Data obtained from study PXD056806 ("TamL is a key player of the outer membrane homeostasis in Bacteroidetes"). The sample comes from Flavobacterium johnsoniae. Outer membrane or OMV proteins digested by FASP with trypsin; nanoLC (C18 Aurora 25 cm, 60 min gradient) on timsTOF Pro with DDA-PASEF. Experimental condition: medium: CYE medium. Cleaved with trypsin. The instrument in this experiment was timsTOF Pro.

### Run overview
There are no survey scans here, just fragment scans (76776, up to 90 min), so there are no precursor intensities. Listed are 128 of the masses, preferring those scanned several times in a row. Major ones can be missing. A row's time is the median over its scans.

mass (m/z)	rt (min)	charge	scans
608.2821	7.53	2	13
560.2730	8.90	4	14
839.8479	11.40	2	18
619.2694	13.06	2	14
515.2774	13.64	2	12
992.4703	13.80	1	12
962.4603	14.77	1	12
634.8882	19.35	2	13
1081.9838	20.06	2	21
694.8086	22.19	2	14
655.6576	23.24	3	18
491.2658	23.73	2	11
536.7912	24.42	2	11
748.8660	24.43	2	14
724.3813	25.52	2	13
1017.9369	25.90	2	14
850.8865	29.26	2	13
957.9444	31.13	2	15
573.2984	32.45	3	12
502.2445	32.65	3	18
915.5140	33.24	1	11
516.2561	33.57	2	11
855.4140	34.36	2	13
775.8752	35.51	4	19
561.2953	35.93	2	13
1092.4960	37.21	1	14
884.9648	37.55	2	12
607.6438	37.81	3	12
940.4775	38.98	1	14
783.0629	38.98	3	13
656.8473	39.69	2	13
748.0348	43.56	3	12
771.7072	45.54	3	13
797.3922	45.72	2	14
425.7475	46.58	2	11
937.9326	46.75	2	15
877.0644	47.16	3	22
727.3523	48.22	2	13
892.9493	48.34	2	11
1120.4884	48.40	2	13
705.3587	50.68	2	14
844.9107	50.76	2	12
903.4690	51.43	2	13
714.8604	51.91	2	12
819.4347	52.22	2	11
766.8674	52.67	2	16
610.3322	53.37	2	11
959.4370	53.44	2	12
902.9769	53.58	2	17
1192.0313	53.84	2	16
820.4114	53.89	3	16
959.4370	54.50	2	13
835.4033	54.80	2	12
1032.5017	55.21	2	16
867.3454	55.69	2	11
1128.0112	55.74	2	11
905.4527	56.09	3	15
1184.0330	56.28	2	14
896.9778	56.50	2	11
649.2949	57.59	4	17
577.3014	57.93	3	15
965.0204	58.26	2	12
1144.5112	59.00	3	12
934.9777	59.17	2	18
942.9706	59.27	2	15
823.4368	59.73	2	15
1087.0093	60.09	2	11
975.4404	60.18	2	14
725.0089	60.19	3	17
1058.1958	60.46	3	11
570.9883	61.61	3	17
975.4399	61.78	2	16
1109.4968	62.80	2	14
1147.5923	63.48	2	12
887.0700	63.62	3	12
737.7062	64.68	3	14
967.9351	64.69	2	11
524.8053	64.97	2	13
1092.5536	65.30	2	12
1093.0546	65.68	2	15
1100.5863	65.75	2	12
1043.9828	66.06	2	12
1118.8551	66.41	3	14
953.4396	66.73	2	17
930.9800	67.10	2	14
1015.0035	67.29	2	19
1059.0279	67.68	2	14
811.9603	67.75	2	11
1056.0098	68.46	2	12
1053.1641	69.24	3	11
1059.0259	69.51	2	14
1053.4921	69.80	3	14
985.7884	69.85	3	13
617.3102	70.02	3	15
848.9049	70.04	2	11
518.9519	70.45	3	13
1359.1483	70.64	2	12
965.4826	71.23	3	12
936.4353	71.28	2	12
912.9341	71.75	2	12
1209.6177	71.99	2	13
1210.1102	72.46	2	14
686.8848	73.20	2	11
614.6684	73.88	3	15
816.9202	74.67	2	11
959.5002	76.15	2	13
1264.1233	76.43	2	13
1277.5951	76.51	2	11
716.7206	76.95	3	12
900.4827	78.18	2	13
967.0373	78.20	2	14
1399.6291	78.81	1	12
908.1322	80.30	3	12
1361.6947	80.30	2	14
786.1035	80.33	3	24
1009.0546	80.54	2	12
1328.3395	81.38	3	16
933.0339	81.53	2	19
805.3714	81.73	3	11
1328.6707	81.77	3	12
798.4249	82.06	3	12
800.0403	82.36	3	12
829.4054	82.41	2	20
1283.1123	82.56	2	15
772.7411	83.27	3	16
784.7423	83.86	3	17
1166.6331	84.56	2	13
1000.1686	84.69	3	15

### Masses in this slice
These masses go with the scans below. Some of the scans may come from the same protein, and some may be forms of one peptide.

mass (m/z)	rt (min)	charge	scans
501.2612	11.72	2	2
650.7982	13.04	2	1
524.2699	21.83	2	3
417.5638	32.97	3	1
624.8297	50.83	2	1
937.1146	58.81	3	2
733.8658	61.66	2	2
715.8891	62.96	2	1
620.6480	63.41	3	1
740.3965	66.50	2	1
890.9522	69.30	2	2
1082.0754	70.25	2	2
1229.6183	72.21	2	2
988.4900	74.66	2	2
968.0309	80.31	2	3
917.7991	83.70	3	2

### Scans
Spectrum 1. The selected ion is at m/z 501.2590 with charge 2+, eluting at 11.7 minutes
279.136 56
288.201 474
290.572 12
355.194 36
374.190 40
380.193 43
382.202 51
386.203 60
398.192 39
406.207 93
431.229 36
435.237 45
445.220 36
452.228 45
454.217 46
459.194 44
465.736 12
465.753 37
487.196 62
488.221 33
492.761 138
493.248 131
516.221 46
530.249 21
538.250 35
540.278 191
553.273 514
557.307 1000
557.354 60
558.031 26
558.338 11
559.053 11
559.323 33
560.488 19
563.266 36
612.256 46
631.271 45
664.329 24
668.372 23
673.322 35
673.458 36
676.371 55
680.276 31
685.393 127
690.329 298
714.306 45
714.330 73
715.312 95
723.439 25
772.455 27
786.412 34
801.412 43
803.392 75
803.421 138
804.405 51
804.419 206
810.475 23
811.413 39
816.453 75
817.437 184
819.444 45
Peak identities: 288.201 -> y2; 557.307 -> y5; 685.393 -> y6; 816.453 -> y7; 465.753 -> y8++; 445.220 -> b4; 714.330 -> b7; 386.203 -> y3-NH3; 540.278 -> y5-NH3; 668.372 -> y6-NH3; 374.190 -> internal-NMK
Likeliest peptide: ANMKPGDIR (prob. 0.90)

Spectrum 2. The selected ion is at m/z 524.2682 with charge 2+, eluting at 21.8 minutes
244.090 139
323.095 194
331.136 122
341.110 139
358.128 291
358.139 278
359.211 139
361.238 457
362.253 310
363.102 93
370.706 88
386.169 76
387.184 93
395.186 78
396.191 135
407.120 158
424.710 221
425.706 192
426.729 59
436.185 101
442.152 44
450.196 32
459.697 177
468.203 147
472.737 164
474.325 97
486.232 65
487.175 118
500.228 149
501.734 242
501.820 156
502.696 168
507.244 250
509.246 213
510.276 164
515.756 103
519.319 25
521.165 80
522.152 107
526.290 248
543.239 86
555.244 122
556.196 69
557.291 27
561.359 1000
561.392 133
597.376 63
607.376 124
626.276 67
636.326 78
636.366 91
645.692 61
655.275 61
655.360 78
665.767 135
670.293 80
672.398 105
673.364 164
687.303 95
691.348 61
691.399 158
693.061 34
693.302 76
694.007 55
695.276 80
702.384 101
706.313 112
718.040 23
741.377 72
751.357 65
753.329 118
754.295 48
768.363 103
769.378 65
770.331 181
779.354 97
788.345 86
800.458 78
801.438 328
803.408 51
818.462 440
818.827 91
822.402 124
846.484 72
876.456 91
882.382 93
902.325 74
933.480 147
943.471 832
Peak identities: 361.238 -> y3; 474.325 -> y4; 561.359 -> y5; 818.462 -> y7; 933.480 -> y8; 358.139 -> b3; 487.175 -> b4; 687.303 -> b6; 788.345 -> b7; 672.398 -> y6-H2O; 673.364 -> y6-NH3; 800.458 -> y7-H2O; 801.438 -> y7-NH3; 341.110 -> b3-NH3; 556.196 -> b5-H2O; 770.331 -> b7-H2O; 515.756 -> p-NH3++
Likeliest peptide: NDQESITIK (prob. 0.99)

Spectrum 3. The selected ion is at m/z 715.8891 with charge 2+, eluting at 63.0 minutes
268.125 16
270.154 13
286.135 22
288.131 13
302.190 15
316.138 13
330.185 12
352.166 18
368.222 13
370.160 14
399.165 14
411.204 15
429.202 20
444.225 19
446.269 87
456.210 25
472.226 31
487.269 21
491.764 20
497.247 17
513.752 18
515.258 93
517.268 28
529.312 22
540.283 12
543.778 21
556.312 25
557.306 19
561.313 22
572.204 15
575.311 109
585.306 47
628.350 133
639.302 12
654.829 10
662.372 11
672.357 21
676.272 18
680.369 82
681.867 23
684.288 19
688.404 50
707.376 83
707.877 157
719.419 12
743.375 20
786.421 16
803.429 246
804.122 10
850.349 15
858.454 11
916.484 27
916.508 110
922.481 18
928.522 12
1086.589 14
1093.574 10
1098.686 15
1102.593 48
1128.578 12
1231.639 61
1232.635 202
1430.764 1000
Peak identities: 446.269 -> y4; 575.311 -> y5; 688.404 -> y6; 803.429 -> y7; 916.508 -> y8; 1102.593 -> y9; 1231.639 -> y10; 680.369 -> y11++; 515.258 -> b4; 628.350 -> b5; 743.375 -> b6; 543.778 -> b9++; 557.306 -> y5-H2O; 497.247 -> b4-H2O; 487.269 -> a4; 707.376 -> p-NH3++; 1430.764 -> p; 444.225 -> internal-KEW
Likeliest peptide: AKEWLDIETGLR (prob. 0.99)

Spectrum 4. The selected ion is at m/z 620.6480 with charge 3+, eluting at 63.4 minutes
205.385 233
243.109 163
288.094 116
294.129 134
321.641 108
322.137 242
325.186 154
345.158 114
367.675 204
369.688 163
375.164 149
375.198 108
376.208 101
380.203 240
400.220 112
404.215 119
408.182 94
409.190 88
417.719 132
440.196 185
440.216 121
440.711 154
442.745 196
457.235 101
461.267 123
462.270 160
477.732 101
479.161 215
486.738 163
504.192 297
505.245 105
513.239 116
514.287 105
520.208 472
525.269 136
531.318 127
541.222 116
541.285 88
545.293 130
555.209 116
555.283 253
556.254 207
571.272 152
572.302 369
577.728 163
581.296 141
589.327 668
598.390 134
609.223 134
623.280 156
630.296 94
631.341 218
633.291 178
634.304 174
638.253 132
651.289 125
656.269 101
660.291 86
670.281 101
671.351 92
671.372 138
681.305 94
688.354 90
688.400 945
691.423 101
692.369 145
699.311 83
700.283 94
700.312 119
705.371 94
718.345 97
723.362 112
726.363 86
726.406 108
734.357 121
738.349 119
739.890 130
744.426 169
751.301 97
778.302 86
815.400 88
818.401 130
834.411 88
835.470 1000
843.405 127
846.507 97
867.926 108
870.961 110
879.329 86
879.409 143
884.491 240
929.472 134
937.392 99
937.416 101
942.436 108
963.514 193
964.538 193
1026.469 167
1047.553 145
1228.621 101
Peak identities: 461.267 -> y4; 589.327 -> y5; 688.400 -> y6; 835.470 -> y7; 963.514 -> y9; 520.208 -> b4; 633.291 -> b5; 734.357 -> b6; 572.302 -> y5-NH3; 671.372 -> y6-NH3; 555.283 -> y10-NH3++; 726.363 -> y13-NH3++; 879.409 -> b7-H2O; 937.416 -> b8-NH3; 322.137 -> internal-TYG; 375.198 -> internal-FVQ; 457.235 -> internal-NQIT
Likeliest peptide: NYNQITYGAFVQNTVK (prob. 0.99)

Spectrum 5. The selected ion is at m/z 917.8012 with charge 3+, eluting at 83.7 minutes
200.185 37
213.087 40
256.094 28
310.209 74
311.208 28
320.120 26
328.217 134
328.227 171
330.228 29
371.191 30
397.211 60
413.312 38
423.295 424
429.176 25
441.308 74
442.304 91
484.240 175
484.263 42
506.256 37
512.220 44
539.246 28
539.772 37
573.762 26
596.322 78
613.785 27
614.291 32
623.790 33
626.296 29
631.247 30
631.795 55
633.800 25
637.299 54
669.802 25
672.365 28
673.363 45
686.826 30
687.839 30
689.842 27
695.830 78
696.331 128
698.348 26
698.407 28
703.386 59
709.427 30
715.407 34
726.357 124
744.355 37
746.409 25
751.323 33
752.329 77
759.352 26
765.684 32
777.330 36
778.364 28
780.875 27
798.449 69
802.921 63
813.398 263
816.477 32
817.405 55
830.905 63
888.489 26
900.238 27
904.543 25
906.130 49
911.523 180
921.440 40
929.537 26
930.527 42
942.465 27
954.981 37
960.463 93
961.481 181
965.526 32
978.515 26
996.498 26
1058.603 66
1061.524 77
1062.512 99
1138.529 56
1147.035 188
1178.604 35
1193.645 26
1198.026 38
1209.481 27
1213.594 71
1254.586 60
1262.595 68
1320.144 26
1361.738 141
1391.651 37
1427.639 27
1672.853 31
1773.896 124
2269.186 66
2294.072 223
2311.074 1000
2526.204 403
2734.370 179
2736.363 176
Peak identities: 397.211 -> y3; 484.240 -> y4; 726.357 -> y6; 813.398 -> y7; 960.463 -> y8; 1061.524 -> y9; 1262.595 -> y11; 631.795 -> y11++; 695.830 -> y12++; 780.875 -> y14++; 2311.074 -> y20; 328.227 -> b3; 441.308 -> b4; 929.537 -> b8; 1361.738 -> b12; 942.465 -> y8-H2O; 686.826 -> y12-H2O++; 2294.072 -> y20-NH3; 1147.035 -> y20-H2O++; 1254.586 -> y22-NH3++; 310.209 -> b3-H2O; 423.295 -> b4-H2O; 798.449 -> b7-H2O; 911.523 -> b8-H2O; 1058.603 -> b9-H2O; 1672.853 -> b15-H2O; 1773.896 -> b16-H2O; 413.312 -> a4; 213.087 -> internal-PD; 696.331 -> y12++ iso1
Likeliest peptide: IITIPDYIFDGLQNSTFSEISYSK (prob. 0.99)

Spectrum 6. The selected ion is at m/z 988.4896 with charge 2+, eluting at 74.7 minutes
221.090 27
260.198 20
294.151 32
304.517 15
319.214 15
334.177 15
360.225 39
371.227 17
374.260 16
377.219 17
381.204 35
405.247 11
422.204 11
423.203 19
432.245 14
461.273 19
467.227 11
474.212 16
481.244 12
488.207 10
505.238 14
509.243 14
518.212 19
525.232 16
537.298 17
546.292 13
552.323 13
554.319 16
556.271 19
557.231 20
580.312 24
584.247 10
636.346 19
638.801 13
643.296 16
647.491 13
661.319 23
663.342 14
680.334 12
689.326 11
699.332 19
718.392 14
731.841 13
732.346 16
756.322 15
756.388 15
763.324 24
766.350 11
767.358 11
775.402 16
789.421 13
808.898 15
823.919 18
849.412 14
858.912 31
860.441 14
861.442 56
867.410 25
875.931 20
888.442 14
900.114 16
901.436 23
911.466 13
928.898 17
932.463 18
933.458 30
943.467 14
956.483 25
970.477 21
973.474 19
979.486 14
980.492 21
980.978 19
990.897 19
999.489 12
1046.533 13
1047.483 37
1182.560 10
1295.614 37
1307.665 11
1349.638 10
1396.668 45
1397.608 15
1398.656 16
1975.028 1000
Peak identities: 260.198 -> y2; 432.245 -> y4; 546.292 -> y5; 661.319 -> y6; 861.442 -> y8; 932.463 -> y9; 1047.483 -> y10; 1295.614 -> y12; 1396.668 -> y13; 360.225 -> b3; 580.312 -> b5; 643.296 -> y6-H2O; 756.388 -> y7-H2O; 849.412 -> y16-H2O++; 663.342 -> b6-H2O; 911.466 -> b8-H2O; 552.323 -> a5; 979.486 -> p-H2O++
Likeliest peptide: LFVGYTFTDASIDNN[Deamidated]GIK (prob. 0.90)

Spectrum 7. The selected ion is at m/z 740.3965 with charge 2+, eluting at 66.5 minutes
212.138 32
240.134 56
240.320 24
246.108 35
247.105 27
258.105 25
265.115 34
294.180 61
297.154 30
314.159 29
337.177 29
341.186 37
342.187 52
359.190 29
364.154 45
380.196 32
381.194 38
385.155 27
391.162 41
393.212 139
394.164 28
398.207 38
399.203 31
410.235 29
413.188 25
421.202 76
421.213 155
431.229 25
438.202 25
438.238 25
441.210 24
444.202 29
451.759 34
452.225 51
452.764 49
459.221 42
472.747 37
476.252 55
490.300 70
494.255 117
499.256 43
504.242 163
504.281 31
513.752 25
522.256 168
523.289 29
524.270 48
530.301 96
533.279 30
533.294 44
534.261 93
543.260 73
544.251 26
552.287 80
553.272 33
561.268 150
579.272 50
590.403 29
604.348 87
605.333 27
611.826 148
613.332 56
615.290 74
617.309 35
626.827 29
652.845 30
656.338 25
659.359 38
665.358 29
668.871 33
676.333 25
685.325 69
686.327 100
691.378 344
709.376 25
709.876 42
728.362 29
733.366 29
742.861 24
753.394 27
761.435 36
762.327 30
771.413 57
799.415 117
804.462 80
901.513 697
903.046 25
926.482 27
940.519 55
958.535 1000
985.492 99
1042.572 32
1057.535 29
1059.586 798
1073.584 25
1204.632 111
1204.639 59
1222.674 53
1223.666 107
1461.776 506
Peak identities: 294.180 -> y2; 490.300 -> y4; 604.348 -> y5; 691.378 -> y6; 804.462 -> y7; 901.513 -> y8; 958.535 -> y9; 1059.586 -> y10; 530.301 -> y10++; 611.826 -> y11++; 421.213 -> b4; 522.256 -> b5; 579.272 -> b6; 676.333 -> b7; 940.519 -> y9-H2O; 1042.572 -> y10-NH3; 1204.639 -> y11-H2O; 659.359 -> y12-H2O++; 240.134 -> b3-H2O; 504.242 -> b5-H2O; 561.268 -> b6-H2O; 771.413 -> b8-H2O; 393.212 -> a4; 398.207 -> internal-SNPV
Likeliest peptide: GSIYTGPISNPVFK (prob. 0.99)

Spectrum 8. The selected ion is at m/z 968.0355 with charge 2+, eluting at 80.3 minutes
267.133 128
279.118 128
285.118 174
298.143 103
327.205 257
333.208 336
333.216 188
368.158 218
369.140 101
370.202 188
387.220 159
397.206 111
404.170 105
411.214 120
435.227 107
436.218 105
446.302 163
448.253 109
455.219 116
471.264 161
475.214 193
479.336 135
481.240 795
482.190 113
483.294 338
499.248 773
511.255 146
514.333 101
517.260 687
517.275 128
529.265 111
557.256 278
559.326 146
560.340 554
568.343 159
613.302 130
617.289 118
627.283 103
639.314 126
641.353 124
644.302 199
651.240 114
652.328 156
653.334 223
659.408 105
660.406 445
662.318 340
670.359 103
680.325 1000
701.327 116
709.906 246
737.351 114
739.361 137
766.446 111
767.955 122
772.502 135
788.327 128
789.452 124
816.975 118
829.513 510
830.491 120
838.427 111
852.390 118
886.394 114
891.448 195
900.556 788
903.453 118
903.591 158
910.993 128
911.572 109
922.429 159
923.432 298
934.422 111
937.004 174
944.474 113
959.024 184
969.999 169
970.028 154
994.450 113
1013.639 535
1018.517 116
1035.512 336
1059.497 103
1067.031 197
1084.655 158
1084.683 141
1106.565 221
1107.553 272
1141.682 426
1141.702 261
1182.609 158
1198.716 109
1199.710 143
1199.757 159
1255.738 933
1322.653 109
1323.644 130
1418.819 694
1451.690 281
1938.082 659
Peak identities: 333.216 -> y3; 446.302 -> y4; 560.340 -> y5; 659.408 -> y6; 772.502 -> y7; 829.513 -> y8; 900.556 -> y9; 1013.639 -> y10; 1084.683 -> y11; 1141.702 -> y12; 1198.716 -> y13; 1255.738 -> y14; 1418.819 -> y15; 709.906 -> y15++; 766.446 -> y16++; 816.975 -> y17++; 404.170 -> b5; 517.260 -> b6; 680.325 -> b7; 737.351 -> b8; 922.429 -> b11; 1035.512 -> b12; 1106.565 -> b13; 285.118 -> b4-H2O; 499.248 -> b6-H2O; 662.318 -> b7-H2O; 652.328 -> a7; 959.024 -> p-H2O++; 327.205 -> internal-LVN; 435.227 -> internal-TLYG; 1199.710 -> y13 iso1
Likeliest peptide: GSASTLYGGGAIAGLVNLVSK (prob. 0.99)

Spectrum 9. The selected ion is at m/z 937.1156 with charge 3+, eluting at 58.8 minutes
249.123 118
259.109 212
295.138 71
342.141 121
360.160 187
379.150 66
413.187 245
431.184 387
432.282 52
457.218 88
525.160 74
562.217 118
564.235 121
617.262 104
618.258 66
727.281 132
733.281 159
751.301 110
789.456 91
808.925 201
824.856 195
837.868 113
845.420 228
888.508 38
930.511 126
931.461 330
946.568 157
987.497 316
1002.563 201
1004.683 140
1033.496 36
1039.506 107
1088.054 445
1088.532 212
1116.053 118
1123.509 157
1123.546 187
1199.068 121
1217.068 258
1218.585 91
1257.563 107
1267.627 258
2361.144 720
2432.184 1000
Peak identities: 432.282 -> y4; 789.456 -> y8; 888.508 -> y9; 1002.563 -> y11; 808.925 -> y17++; 1088.054 -> y23++; 1123.546 -> y24++; 2361.144 -> y25; 2432.184 -> y26; 564.235 -> b5; 259.109 -> b2-H2O; 360.160 -> b3-H2O; 431.184 -> b4-H2O; 617.262 -> b6-H2O; 249.123 -> a2; 931.461 -> p-NH3+++
Likeliest peptide: EFTADADSDGALVHTGGYGGVAGQTLTAK (prob. 0.90)

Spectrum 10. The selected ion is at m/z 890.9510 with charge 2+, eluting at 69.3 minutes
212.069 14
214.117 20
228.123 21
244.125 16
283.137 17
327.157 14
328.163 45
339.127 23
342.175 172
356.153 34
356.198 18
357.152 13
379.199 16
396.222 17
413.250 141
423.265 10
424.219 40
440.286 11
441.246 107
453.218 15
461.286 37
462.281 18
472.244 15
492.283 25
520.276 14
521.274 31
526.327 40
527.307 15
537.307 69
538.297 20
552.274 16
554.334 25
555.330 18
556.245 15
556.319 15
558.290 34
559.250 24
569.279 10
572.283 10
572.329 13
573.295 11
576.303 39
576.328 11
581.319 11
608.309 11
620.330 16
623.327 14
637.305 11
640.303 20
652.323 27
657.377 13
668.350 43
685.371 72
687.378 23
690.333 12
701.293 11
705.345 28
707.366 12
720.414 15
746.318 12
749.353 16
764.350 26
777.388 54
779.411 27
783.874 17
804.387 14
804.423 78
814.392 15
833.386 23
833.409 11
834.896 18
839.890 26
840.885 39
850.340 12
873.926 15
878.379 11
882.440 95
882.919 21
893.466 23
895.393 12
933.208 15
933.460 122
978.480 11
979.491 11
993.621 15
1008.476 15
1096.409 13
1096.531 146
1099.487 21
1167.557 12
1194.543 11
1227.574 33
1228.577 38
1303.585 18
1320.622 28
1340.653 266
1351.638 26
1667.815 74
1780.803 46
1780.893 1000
Peak identities: 461.286 -> y3; 576.303 -> y4; 705.345 -> y5; 804.423 -> y6; 933.460 -> y7; 1096.531 -> y8; 1227.574 -> y9; 1340.653 -> y10; 777.388 -> y12++; 1667.815 -> y13; 342.175 -> b3; 441.246 -> b4; 554.334 -> b5; 685.371 -> b6; 1320.622 -> b11; 424.219 -> b4-NH3; 537.307 -> b5-NH3; 668.350 -> b6-NH3; 1303.585 -> b11-NH3; 413.250 -> a4; 657.377 -> a6; 882.440 -> p-NH3++; 1780.893 -> p; 328.163 -> internal-NNV; 559.250 -> internal-EDKW; 1228.577 -> y9 iso1
Likeliest peptide: LNNVLMYEVEDKWK (prob. 0.99)

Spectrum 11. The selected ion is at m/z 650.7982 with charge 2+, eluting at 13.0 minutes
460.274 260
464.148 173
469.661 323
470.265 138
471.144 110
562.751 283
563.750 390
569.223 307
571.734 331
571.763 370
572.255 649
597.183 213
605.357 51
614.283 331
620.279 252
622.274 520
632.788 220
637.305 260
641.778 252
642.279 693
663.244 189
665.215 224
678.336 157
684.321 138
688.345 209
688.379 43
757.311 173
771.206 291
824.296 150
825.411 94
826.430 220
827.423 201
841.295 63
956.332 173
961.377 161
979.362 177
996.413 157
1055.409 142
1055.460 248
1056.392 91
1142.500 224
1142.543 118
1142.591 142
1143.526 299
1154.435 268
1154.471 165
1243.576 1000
Peak identities: 460.274 -> y4; 825.411 -> y7; 1055.460 -> y9; 1142.500 -> y10; 571.763 -> y10++; 1243.576 -> y11; 622.274 -> y11++; 841.295 -> b8; 956.332 -> b9; 1055.409 -> b10; 1154.471 -> b11; 562.751 -> y10-H2O++; 824.296 -> b8-NH3; 469.661 -> b9-H2O++; 569.223 -> b11-NH3++; 641.778 -> p-H2O++; 642.279 -> p-NH3++
Likeliest peptide: GTSDDNNHDVVK (prob. 0.90)

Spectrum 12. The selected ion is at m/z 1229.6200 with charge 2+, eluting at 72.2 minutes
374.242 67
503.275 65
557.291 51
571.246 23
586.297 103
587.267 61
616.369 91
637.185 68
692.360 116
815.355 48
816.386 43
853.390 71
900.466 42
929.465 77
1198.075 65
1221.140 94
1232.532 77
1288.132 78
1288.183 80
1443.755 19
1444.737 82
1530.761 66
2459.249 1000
Peak identities: 374.242 -> y3; 503.275 -> y4; 616.369 -> y5; 1443.755 -> y13; 1530.761 -> y14; 587.267 -> b5
Likeliest peptide: IEETNEVLSSDNNGNIIIENLK (prob. 0.90)

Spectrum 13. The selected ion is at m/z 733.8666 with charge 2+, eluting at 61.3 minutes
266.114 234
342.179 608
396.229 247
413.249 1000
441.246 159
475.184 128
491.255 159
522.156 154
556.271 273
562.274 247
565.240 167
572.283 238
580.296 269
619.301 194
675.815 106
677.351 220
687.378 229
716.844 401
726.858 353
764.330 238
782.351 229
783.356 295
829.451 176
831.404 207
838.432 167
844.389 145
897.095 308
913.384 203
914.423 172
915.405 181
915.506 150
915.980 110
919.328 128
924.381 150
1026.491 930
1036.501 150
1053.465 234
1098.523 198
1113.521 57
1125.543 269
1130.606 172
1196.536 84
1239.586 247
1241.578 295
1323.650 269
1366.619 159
Compared with scan 10, this peptide measures about 314.17 Da lighter. The peaks in common include that scan's b3 and b4. Moved by the same mass: scan 10's y7 to 619.301 (y5 here), y8 to 782.351 (y6 here), y9 to 913.384 (y7 here), y10 to 1026.491 (y8 here).
Peak identities: 619.301 -> y5; 782.351 -> y6; 913.384 -> y7; 1026.491 -> y8; 1125.543 -> y9; 1239.586 -> y10; 342.179 -> b3; 441.246 -> b4; 831.404 -> b7-NH3; 413.249 -> a4
Likeliest peptide: LNNVLMYEVEDK (prob. 0.99)

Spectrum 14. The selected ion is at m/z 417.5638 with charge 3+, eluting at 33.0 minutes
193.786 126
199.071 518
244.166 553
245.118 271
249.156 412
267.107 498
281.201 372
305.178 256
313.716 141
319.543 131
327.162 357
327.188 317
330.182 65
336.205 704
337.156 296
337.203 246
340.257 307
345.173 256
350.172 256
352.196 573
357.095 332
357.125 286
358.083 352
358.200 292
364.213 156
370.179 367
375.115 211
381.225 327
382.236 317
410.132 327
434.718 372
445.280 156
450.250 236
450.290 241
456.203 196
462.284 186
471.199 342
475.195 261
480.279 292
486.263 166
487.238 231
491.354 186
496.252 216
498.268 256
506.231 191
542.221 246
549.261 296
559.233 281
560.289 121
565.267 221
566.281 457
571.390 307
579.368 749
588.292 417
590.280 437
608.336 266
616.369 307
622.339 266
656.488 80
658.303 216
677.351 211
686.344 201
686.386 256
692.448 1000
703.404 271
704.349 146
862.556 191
Peak identities: 244.166 -> y2; 381.225 -> y3; 579.368 -> y5; 692.448 -> y6; 862.556 -> y8; 559.233 -> b6; 462.284 -> y4-H2O
Likeliest peptide: ADSDGIIVVHPK (prob. 0.90)

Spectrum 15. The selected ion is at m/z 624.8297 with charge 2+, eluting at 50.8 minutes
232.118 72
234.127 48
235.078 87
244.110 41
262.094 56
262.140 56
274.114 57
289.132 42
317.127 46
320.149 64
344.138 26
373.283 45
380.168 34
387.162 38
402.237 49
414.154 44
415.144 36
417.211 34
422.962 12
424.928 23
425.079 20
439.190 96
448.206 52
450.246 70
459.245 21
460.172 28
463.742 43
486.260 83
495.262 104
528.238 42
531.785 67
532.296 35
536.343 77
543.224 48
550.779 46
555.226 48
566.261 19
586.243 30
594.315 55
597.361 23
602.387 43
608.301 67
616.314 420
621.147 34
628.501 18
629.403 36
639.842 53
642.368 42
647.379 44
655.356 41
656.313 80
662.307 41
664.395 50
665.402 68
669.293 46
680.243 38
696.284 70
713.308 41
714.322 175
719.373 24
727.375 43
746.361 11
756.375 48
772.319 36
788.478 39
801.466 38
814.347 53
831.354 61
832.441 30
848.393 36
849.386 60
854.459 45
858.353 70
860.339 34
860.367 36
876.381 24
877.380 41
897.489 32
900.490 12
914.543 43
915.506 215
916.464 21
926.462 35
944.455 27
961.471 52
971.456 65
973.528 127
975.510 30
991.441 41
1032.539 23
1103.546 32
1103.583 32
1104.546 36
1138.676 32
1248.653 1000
Peak identities: 373.283 -> y3; 536.343 -> y4; 664.395 -> y5; 801.466 -> y6; 915.506 -> y7; 531.785 -> y8++; 448.206 -> b3; 713.308 -> b5; 876.381 -> b6; 647.379 -> y5-NH3; 696.284 -> b5-NH3; 858.353 -> b6-H2O; 971.456 -> b7-H2O; 616.314 -> p-NH3++; 1248.653 -> p; 380.168 -> internal-NHQ
Likeliest peptide: WFNHQYLIK (prob. 0.99)

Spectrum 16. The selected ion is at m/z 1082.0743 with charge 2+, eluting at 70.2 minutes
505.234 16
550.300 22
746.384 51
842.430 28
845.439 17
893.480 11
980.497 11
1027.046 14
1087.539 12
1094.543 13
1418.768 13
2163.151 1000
Peak identities: 893.480 -> y7; 980.497 -> y8; 1094.543 -> y9; 746.384 -> b6; 842.430 -> b7-NH3; 2163.151 -> p
Likeliest peptide: IQYQNVLPINSDFNKLEK (prob. 0.60)

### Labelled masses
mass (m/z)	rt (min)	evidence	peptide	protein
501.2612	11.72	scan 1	ANMKPGDIR	TonB-dependent receptor, plug (A5FFB9)
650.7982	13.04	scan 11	GTSDDNNHDVVK	Hypothetical lipoprotein (A5FNL0)
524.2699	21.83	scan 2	NDQESITIK	TonB-dependent receptor, plug (A5FFB9)
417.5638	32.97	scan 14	ADSDGIIVVHPK	Hypothetical lipoprotein (A5FMH4)
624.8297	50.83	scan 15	WFNHQYLIK	gltX
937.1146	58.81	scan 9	EFTADADSDGALVHTGGYGGVAGQTLTAK	Hypothetical lipoprotein (A5FMH4)
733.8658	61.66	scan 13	LNNVLMYEVEDK	TonB-dependent receptor, plug (A5FFB9)
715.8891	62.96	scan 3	AKEWLDIETGLR	TonB-dependent receptor, plug (A5FFB9)
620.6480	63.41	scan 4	NYNQITYGAFVQNTVK	TonB-dependent receptor, plug (A5FFB9)
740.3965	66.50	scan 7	GSIYTGPISNPVFK	TonB-dependent receptor, plug (A5FFB9)
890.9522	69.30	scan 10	LNNVLMYEVEDKWK	TonB-dependent receptor, plug (A5FFB9)
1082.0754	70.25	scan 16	IQYQNVLPINSDFNKLEK (uncertain)	TonB-dependent receptor, plug (A5FFB9), if the peptide is right
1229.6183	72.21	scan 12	IEETNEVLSSDNNGNIIIENLK	TonB-dependent receptor, plug (A5FFB9)
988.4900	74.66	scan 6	LFVGYTFTDASIDNN[Deamidated]GIK	TonB-dependent receptor, plug (A5FFB9)
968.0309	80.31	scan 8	GSASTLYGGGAIAGLVNLVSK	TonB-dependent receptor, plug (A5FFB9)
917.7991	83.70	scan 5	IITIPDYIFDGLQNSTFSEISYSK	TonB-dependent receptor, plug (A5FFB9)

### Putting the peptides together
- Scans 1, 2, 3, 4, 5, 6, 7, 8, 10, 12 and 13: 11 peptides of TonB-dependent receptor, plug (Fjoh_3092, A5FFB9). These scans cover residues 43-64, 141-149, 217-237, 365-373, 382-405, 435-462, 599-616, 627-640 and 694-707 of its 726 residues. Scan 16 may belong here too.
- Scans 9 and 14: 2 peptides of Hypothetical lipoprotein (Fjoh_0561, A5FMH4). These scans cover residues 75-103 and 118-129 of its 135 residues.